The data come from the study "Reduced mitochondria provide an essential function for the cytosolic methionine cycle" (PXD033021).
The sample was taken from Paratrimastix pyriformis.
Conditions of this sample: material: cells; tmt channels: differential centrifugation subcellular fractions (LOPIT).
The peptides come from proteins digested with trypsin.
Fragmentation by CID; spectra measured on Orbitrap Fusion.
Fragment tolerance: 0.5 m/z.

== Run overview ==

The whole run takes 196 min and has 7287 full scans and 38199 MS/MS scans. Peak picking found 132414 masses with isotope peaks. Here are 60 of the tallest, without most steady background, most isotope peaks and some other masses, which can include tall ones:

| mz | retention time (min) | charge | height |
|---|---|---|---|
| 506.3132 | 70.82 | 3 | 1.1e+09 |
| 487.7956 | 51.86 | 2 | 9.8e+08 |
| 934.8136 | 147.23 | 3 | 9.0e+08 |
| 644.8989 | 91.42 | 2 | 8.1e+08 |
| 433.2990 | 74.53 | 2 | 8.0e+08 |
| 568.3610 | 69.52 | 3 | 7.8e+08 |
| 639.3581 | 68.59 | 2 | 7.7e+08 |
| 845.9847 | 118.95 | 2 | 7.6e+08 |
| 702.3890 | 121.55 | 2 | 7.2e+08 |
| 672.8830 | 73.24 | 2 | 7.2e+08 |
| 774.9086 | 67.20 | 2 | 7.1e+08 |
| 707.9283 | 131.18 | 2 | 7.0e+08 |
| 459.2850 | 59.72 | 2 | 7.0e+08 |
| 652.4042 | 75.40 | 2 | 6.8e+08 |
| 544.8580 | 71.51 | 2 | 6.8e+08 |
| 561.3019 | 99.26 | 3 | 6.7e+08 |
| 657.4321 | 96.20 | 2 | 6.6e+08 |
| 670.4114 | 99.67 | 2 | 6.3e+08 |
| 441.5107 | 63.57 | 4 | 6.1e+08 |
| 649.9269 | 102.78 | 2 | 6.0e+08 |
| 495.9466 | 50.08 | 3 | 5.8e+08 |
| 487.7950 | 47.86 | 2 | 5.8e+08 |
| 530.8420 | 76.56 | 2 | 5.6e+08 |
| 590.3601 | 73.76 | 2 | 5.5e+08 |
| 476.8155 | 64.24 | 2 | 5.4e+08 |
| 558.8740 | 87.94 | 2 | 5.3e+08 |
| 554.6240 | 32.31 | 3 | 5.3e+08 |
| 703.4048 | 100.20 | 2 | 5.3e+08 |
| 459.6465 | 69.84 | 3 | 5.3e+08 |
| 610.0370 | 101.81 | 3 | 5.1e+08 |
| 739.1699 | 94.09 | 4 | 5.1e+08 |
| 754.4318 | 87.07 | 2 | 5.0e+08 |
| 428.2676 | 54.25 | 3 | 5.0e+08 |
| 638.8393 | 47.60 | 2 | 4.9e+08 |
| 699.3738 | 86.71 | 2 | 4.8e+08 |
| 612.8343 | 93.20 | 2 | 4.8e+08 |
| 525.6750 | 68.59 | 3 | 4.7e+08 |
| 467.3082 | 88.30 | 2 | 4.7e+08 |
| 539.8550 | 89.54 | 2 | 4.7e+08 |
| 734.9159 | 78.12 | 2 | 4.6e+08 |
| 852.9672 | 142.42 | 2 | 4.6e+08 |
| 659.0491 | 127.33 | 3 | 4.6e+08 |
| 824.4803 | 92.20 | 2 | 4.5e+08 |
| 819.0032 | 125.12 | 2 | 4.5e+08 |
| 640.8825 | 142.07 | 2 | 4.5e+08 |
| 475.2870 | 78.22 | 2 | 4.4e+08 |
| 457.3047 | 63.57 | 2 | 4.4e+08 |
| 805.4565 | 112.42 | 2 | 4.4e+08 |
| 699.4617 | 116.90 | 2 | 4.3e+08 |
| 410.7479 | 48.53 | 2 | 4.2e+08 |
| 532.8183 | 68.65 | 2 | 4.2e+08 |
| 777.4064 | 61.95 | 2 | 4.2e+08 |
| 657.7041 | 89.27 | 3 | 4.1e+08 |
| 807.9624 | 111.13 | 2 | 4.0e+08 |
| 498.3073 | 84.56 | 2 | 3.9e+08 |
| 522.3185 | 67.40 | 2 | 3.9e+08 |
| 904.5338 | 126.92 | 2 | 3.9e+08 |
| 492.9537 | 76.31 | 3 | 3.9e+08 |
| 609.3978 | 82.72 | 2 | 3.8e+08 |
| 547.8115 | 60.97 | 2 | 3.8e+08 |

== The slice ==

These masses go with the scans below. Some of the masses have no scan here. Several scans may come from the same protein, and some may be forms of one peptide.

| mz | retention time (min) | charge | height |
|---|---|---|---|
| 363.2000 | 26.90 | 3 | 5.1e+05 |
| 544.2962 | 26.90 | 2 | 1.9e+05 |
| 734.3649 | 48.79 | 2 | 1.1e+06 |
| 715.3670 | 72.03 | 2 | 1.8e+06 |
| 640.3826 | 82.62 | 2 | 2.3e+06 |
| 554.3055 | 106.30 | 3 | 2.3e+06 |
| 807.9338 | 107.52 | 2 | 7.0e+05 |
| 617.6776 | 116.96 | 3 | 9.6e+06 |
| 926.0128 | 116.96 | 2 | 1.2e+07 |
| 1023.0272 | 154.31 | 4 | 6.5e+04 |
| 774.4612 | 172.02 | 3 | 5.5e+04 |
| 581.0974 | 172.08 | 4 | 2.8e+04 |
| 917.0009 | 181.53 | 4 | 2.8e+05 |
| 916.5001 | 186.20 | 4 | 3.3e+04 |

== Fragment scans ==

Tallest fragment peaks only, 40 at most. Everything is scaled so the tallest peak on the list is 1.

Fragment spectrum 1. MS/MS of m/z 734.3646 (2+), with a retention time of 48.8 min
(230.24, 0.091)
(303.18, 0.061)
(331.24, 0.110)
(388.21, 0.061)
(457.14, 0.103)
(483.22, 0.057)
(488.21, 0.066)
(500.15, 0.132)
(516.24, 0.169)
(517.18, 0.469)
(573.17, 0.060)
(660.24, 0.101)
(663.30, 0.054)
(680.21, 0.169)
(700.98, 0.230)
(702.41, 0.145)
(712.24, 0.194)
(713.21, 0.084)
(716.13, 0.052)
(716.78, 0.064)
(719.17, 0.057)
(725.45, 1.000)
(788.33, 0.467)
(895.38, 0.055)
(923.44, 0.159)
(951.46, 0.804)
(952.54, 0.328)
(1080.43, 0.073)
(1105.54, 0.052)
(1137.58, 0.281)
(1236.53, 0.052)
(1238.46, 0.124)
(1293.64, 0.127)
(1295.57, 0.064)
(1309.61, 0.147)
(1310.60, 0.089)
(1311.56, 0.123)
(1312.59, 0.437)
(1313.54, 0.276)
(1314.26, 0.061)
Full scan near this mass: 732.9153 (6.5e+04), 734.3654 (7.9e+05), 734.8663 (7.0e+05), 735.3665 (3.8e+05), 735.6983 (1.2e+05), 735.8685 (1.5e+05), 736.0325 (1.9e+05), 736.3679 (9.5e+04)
Proposed sequence: (tmt)-TGQGSQYPGMGR (confident)
From: Narbonolide/10-deoxymethynolide synthase PikA1 (PAPYR_8948, A0ABQ8U9J5)
Peak assignments:
303.18	a1
331.24	b1
388.21	b2
488.21	a3
500.15	y5-NH3
516.24	b3
517.18	y5
573.17	b4
660.24	b5
663.30	y6-NH3
680.21	y6
725.45	p-H2O²⁺
788.33	b6
895.38	y8
923.44	a7
951.46	b7
1080.43	y10
1105.54	b9
1137.58	y11
1236.53	b10
1293.64	b11

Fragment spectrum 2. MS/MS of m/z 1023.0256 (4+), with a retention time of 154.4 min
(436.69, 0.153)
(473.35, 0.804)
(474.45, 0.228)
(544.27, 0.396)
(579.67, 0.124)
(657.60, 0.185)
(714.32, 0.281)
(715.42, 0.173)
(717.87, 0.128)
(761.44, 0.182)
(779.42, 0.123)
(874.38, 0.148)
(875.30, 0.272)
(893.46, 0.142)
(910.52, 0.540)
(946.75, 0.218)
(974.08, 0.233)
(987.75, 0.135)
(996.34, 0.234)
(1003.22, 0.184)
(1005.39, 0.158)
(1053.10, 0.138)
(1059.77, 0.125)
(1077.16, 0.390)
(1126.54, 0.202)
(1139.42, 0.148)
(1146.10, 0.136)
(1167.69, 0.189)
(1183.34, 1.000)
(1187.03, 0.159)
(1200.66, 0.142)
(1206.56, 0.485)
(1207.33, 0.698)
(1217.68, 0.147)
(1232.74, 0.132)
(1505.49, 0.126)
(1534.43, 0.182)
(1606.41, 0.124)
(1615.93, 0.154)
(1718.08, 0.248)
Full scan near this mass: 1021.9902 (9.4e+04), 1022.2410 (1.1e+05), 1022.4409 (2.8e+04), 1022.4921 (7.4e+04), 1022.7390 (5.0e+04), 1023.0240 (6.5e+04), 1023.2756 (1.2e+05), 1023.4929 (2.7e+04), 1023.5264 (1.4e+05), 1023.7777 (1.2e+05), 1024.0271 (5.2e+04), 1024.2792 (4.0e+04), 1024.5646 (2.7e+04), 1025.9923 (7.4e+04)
Proposed sequence: (tmt)-EVGK(tmt)PGMIC(cam)C(cam)ASAGLLDDVDQFDAGYFGIAPK(tmt) (fairly confident)
From: Narbonolide/10-deoxymethynolide synthase PikA1 (PAPYR_8948, A0ABQ8U9J5)
Peak assignments:
436.69	b4²⁺
473.35	y2
474.45	y2+i
544.27	y3
579.67	b7²⁺
657.60	y4
714.32	y5
875.30	b12²⁺
910.52	b13²⁺
1126.54	y19-H2O²⁺

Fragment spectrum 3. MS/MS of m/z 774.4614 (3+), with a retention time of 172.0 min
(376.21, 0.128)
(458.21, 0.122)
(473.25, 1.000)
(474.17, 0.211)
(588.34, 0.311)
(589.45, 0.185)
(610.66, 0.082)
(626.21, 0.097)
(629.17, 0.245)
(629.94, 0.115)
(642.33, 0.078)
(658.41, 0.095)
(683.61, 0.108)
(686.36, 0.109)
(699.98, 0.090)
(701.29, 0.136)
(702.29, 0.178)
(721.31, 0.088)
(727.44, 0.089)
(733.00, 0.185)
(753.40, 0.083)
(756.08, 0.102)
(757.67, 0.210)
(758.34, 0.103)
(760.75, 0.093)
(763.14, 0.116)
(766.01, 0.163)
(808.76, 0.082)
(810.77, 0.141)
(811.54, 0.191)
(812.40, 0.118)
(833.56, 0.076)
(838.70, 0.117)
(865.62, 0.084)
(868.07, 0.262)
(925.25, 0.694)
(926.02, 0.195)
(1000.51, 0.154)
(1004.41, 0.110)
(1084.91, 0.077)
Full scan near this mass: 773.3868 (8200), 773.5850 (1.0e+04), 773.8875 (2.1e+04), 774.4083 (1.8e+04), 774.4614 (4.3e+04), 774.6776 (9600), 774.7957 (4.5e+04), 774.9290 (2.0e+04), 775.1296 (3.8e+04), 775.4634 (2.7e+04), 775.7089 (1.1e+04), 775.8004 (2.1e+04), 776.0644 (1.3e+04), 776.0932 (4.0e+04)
Proposed sequence: (tmt)-SQLVVMLQELLHIDPK(tmt) (fairly confident)
From: Narbonolide/10-deoxymethynolide synthase PikA1 (PAPYR_8948, A0ABQ8U9J5)
Peak assignments:
376.21	y1
473.25	y2
474.17	y2+i
588.34	y3
686.36	b10²⁺
701.29	y4
810.77	b12²⁺
925.25	b14²⁺
1000.51	b7

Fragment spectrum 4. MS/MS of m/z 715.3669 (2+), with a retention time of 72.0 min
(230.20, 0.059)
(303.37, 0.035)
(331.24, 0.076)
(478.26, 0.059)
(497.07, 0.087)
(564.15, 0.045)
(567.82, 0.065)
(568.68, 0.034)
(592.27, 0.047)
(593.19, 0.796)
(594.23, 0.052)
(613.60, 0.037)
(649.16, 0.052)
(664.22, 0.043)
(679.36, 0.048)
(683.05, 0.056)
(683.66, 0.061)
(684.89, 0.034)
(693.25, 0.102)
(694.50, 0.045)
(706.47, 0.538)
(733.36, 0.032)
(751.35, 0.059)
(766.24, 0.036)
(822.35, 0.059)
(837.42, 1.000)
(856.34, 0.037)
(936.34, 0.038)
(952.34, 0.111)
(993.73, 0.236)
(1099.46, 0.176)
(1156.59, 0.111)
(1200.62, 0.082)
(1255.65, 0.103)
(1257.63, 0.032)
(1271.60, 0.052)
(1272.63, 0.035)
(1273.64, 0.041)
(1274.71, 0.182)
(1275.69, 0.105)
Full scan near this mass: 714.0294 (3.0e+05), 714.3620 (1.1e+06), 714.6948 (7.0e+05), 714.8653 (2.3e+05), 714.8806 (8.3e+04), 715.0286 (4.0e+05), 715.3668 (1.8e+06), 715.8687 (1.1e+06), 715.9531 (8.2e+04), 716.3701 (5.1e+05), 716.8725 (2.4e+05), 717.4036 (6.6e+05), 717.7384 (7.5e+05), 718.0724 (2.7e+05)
Proposed sequence: (tmt)-TFDASANGYVR (confident)
From: Narbonolide/10-deoxymethynolide synthase PikA1 (PAPYR_8948, A0ABQ8U9J5)
Peak assignments:
331.24	b1
478.26	b2
593.19	b3
594.23	b3+i
664.22	b4
679.36	y6
706.47	p-H2O²⁺
733.36	b5-H2O
751.35	b5
766.24	y7
822.35	b6
837.42	y8
936.34	b7
952.34	y9
1099.46	y10
1156.59	b9
1255.65	b10

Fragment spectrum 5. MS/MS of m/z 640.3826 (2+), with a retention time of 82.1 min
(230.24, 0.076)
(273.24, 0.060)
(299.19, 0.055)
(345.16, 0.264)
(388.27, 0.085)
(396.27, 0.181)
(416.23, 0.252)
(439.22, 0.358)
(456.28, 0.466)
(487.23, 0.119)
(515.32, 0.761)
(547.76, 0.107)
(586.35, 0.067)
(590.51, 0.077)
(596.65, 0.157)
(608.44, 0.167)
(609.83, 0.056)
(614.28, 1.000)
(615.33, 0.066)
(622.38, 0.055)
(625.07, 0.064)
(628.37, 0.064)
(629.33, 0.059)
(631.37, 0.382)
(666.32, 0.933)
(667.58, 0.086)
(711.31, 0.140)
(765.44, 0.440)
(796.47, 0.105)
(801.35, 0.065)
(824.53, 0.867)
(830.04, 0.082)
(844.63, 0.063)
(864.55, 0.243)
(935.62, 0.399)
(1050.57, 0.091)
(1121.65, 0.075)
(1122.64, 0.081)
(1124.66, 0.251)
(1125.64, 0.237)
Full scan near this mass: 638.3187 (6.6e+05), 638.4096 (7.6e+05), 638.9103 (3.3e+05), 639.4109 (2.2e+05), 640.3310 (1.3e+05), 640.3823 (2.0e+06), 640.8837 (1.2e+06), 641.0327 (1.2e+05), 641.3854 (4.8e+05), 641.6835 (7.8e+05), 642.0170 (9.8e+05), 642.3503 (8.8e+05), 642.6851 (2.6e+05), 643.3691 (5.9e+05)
Proposed sequence: (tmt)-DAVVPIPPSR (confident)
From: Narbonolide/10-deoxymethynolide synthase PikA1 (PAPYR_8948, A0ABQ8U9J5)
Peak assignments:
345.16	b1
388.27	a2
416.23	b2
439.22	y4-NH3
456.28	y4
487.23	a3
515.32	b3
586.35	a4
614.28	b4
615.33	b4+i
631.37	p-H2O²⁺
666.32	y6
711.31	b5
765.44	y7
796.47	a6
824.53	b6
864.55	y8
935.62	y9

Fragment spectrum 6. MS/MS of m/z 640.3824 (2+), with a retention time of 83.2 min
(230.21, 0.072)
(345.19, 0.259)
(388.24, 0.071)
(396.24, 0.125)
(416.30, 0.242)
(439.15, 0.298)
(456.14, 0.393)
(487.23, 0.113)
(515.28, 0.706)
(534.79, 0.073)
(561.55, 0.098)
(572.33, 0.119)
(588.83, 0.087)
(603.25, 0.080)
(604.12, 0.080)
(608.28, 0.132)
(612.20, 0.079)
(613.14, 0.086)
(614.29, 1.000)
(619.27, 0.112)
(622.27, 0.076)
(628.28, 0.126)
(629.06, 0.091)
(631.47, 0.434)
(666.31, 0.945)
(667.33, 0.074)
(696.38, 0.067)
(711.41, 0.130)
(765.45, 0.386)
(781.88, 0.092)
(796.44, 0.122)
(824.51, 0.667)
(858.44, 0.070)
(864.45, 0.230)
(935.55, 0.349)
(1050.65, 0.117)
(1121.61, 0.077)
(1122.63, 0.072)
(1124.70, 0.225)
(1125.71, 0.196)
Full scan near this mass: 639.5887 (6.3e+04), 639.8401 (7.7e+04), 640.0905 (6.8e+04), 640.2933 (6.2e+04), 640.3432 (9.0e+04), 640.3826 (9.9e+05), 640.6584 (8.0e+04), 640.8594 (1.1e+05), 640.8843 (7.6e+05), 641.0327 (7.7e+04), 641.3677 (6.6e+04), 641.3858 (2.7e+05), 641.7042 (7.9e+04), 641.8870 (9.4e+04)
The same precursor as scan 5. Shared peaks include scan 5's b4, b5, b6, y4, y6, y7, y8 and y9.
Proposed sequence: (tmt)-DAVVPIPPSR (confident)
From: Narbonolide/10-deoxymethynolide synthase PikA1 (PAPYR_8948, A0ABQ8U9J5)
Peak assignments:
345.19	b1
388.24	a2
416.30	b2
439.15	y4-NH3
456.14	y4
487.23	a3
515.28	b3
614.29	b4
631.47	p-H2O²⁺
666.31	y6
667.33	y6+i
711.41	b5
765.45	y7
824.51	b6
864.45	y8
935.55	y9

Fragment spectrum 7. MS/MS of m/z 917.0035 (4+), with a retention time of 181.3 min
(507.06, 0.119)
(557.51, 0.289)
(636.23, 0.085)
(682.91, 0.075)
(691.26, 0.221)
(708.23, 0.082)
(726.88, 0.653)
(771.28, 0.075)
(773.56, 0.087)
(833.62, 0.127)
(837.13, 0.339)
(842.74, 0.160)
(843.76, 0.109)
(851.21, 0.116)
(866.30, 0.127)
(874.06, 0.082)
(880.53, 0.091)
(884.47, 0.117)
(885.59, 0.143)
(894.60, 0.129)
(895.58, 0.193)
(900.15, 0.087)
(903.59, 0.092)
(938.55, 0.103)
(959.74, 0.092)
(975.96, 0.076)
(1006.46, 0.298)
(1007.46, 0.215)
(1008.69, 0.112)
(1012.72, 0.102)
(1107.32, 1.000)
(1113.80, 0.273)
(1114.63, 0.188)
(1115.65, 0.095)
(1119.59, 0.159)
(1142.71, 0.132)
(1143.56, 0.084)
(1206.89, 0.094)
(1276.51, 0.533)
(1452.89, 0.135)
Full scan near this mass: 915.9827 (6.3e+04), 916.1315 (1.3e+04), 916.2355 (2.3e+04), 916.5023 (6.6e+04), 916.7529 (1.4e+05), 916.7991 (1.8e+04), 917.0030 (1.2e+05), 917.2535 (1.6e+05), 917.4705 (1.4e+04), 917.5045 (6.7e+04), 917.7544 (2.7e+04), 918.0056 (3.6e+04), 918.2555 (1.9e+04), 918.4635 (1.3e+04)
Proposed sequence: (tmt)-VMTPILGATPVAAPVVEGPNAETVLPLLTEM(ox)MR at M+2 (tentative) or (tmt)-VMTPILGATPVAAPVVEGPNAETVLPLLTEMM(ox)R at M+2 (tentative)
Localization is not certain.
From: Narbonolide/10-deoxymethynolide synthase PikA1 (PAPYR_8948, A0ABQ8U9J5)
Peak assignments, assuming the first:
557.51	b9²⁺
726.88	b13²⁺
771.28	b5
874.06	b16²⁺
884.47	b6
885.59	y16-H2O²⁺
894.60	y16²⁺
938.55	b17²⁺
1006.46	y8
1007.46	y8+i
1012.72	b8
1113.80	b9
1114.63	b9+i
1119.59	y9

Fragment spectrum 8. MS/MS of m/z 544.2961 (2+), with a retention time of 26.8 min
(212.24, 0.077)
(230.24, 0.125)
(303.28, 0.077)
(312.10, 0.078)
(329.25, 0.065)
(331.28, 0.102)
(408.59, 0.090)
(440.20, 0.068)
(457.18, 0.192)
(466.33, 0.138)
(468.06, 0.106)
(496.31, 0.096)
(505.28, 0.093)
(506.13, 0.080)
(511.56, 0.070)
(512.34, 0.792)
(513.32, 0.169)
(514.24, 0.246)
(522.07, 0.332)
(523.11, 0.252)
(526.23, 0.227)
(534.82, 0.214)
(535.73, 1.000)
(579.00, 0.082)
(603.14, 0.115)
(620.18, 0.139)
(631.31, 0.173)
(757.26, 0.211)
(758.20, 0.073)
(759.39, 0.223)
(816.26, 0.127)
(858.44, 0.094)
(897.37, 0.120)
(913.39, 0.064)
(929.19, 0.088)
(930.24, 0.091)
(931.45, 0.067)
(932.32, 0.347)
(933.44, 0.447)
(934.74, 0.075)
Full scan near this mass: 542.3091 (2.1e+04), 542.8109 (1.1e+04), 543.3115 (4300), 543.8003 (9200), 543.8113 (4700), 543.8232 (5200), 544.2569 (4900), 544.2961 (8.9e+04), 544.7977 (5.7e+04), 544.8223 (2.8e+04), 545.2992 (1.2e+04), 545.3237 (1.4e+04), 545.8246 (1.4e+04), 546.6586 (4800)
Proposed sequence: (tmt)-THYQGPR (confident)
From: Narbonolide/10-deoxymethynolide synthase PikA1 (PAPYR_8948, A0ABQ8U9J5)
Peak assignments:
303.28	a1
312.10	y3-NH3
329.25	y3
331.28	b1
408.59	b5²⁺
457.18	y4
468.06	b2
603.14	a3 or y5-NH3
620.18	y5
631.31	b3
757.26	y6
758.20	y6+i
759.39	b4
816.26	b5
913.39	b6

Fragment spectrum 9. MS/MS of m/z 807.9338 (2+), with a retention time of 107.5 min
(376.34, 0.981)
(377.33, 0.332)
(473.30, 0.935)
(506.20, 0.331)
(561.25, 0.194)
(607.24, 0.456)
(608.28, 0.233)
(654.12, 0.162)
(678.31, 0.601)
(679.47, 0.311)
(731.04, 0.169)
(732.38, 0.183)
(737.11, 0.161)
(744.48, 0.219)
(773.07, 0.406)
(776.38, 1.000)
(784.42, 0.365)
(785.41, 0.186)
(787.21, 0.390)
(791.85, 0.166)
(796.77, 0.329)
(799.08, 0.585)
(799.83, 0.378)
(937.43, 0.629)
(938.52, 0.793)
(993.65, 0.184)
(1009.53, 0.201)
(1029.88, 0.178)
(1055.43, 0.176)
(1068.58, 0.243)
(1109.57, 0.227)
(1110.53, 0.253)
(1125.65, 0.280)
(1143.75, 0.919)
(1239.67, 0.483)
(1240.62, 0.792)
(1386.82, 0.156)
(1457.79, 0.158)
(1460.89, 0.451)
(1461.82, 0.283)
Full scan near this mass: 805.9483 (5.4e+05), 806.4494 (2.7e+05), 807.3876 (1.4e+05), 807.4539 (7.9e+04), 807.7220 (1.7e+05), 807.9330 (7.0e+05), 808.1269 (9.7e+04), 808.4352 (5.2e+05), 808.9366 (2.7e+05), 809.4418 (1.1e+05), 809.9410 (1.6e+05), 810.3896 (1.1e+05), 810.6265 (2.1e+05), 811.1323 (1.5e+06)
Proposed sequence: (tmt)-FETAPWYDK(tmt) (confident)
From: Narbonolide/10-deoxymethynolide synthase PikA1 (PAPYR_8948, A0ABQ8U9J5)
Peak assignments:
376.34	y1
377.33	y1+i
506.20	b2
607.24	b3
608.28	b3+i
654.12	y3
678.31	b4
679.47	b4+i
799.08	p-H2O²⁺
799.83	p-NH3²⁺
937.43	y5
1109.57	y7
1239.67	b8

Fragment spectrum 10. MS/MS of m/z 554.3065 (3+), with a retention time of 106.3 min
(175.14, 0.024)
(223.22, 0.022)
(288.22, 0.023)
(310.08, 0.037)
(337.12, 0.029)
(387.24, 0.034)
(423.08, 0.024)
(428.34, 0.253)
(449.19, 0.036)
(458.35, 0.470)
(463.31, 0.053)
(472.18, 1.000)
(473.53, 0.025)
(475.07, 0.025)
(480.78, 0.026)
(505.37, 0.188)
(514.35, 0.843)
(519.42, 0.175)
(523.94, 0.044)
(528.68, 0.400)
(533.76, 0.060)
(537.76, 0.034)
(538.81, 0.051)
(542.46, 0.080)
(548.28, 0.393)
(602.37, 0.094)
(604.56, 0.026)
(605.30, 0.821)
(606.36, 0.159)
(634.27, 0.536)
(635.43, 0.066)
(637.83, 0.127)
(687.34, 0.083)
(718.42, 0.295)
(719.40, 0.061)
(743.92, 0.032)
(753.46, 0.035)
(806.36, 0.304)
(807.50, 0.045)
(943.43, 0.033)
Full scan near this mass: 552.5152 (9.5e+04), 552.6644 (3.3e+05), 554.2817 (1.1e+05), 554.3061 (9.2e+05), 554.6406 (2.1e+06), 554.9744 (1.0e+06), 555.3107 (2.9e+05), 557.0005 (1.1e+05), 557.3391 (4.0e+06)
Proposed sequence: (tmt)-AFADGDHIFAVIR (confident)
From: Narbonolide/10-deoxymethynolide synthase PikA1 (PAPYR_8948, A0ABQ8U9J5)
Peak assignments:
175.14	y1
288.22	y2
387.24	y3
428.34	y7²⁺
458.35	y4
463.31	b7-H2O²⁺
472.18	b7²⁺
505.37	y9-H2O²⁺
514.35	y9²⁺
519.42	b3
528.68	b8²⁺
548.28	p-H2O³⁺
602.37	b9²⁺
605.30	y5
634.27	b4
635.43	b4+i
637.83	b10²⁺
687.34	b11²⁺
718.42	y6
719.40	y6+i
743.92	b12²⁺
806.36	b6
807.50	b6+i
943.43	b7

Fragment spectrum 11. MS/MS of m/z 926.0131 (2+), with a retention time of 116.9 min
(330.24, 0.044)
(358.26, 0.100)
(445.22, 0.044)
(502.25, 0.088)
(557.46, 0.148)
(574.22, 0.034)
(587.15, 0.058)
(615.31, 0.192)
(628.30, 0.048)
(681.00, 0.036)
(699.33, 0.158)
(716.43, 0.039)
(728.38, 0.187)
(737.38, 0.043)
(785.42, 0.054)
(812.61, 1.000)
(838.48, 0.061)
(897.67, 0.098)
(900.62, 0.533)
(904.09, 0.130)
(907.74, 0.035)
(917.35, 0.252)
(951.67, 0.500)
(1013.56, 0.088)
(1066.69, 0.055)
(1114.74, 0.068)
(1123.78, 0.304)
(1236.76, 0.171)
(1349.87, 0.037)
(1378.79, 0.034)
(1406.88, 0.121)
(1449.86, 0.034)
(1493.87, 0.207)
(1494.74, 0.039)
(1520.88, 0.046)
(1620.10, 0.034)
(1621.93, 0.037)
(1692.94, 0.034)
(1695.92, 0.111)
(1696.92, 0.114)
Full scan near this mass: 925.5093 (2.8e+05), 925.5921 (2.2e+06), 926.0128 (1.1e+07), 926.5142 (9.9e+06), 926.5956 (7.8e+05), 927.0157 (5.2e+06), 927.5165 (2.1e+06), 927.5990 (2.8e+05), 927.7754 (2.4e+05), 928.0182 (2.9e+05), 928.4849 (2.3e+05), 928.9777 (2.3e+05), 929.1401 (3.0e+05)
Proposed sequence: (tmt)-QSGLLGDLTYTAAVGR (confident)
From: Narbonolide/10-deoxymethynolide synthase PikA1 (PAPYR_8948, A0ABQ8U9J5)
Peak assignments:
330.24	a1
358.26	b1
445.22	b2
502.25	b3
557.46	y6-NH3
574.22	y6
615.31	b4
728.38	b5
737.38	y7
785.42	b6
838.48	y8
900.62	b7
917.35	p-H2O²⁺
951.67	y9
1013.56	b8
1066.69	y10
1114.74	b9
1123.78	y11
1236.76	y12
1349.87	y13
1378.79	b11
1406.88	y14
1449.86	b12
1493.87	y15
1494.74	y15+i
1520.88	b13
1620.10	b14

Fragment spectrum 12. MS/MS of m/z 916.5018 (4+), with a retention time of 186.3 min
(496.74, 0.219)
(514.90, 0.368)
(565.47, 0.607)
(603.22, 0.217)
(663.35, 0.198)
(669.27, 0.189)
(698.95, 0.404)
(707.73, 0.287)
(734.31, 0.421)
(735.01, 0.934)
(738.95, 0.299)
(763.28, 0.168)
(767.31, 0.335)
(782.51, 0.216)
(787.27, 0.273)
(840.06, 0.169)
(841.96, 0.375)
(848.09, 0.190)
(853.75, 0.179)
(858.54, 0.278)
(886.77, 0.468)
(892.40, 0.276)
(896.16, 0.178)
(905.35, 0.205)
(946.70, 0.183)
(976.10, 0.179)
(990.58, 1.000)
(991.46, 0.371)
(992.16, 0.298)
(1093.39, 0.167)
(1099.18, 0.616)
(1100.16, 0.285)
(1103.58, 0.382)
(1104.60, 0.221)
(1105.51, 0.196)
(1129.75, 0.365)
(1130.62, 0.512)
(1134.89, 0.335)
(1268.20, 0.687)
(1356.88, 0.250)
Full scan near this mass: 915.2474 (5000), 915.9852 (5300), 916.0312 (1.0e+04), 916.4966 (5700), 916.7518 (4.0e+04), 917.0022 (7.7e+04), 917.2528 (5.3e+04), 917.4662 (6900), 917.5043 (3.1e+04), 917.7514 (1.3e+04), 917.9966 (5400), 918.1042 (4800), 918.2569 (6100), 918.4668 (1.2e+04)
Proposed sequence: (tmt)-VM(ox)TPILGATPVAAPVVEGPNAETVLPLLTEMMR (tentative)
From: Narbonolide/10-deoxymethynolide synthase PikA1 (PAPYR_8948, A0ABQ8U9J5), if the peptide is right
Peak assignments:
763.28	y6-NH3
787.27	b5
886.77	y16²⁺
946.70	b17²⁺
990.58	y8
991.46	y8+i
1103.58	y9
1104.60	y9+i
1129.75	b9

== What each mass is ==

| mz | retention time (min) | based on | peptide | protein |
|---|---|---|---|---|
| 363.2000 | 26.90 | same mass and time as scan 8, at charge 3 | (tmt)-THYQGPR | Narbonolide/10-deoxymethynolide synthase PikA1 (A0ABQ8U9J5) |
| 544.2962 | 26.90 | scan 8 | (tmt)-THYQGPR | Narbonolide/10-deoxymethynolide synthase PikA1 (A0ABQ8U9J5) |
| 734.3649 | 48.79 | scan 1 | (tmt)-TGQGSQYPGMGR | Narbonolide/10-deoxymethynolide synthase PikA1 (A0ABQ8U9J5) |
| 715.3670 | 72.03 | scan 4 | (tmt)-TFDASANGYVR | Narbonolide/10-deoxymethynolide synthase PikA1 (A0ABQ8U9J5) |
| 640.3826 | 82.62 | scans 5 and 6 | (tmt)-DAVVPIPPSR | Narbonolide/10-deoxymethynolide synthase PikA1 (A0ABQ8U9J5) |
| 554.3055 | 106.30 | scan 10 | (tmt)-AFADGDHIFAVIR | Narbonolide/10-deoxymethynolide synthase PikA1 (A0ABQ8U9J5) |
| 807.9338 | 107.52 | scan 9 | (tmt)-FETAPWYDK(tmt) | Narbonolide/10-deoxymethynolide synthase PikA1 (A0ABQ8U9J5) |
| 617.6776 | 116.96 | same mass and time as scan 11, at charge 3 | (tmt)-QSGLLGDLTYTAAVGR | Narbonolide/10-deoxymethynolide synthase PikA1 (A0ABQ8U9J5) |
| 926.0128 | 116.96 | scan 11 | (tmt)-QSGLLGDLTYTAAVGR | Narbonolide/10-deoxymethynolide synthase PikA1 (A0ABQ8U9J5) |
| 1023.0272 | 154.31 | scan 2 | (tmt)-EVGK(tmt)PGMIC(cam)C(cam)ASAGLLDDVDQFDAGYFGIAPK(tmt) | Narbonolide/10-deoxymethynolide synthase PikA1 (A0ABQ8U9J5) |
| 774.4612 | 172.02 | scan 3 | (tmt)-SQLVVMLQELLHIDPK(tmt) | Narbonolide/10-deoxymethynolide synthase PikA1 (A0ABQ8U9J5) |
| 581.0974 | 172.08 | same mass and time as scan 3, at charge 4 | (tmt)-SQLVVMLQELLHIDPK(tmt) | Narbonolide/10-deoxymethynolide synthase PikA1 (A0ABQ8U9J5) |
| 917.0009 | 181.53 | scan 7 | (tmt)-VMTPILGATPVAAPVVEGPNAETVLPLLTEM(ox)MR at M+2 (site uncertain) | Narbonolide/10-deoxymethynolide synthase PikA1 (A0ABQ8U9J5) |
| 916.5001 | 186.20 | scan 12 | (tmt)-VM(ox)TPILGATPVAAPVVEGPNAETVLPLLTEMMR (uncertain) | Narbonolide/10-deoxymethynolide synthase PikA1 (A0ABQ8U9J5), if the peptide is right |

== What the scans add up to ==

- Scans 1, 2, 3, 4, 5, 6, 7, 8, 9, 10 and 11: 10 peptides of Narbonolide/10-deoxymethynolide synthase PikA1 (PAPYR_8948, A0ABQ8U9J5). These scans cover residues 785-817, 906-921, 1029-1079, 1224-1234, 1249-1261, 1472-1494 and 1534-1545 of its 17079 residues. Scan 12 may belong here too.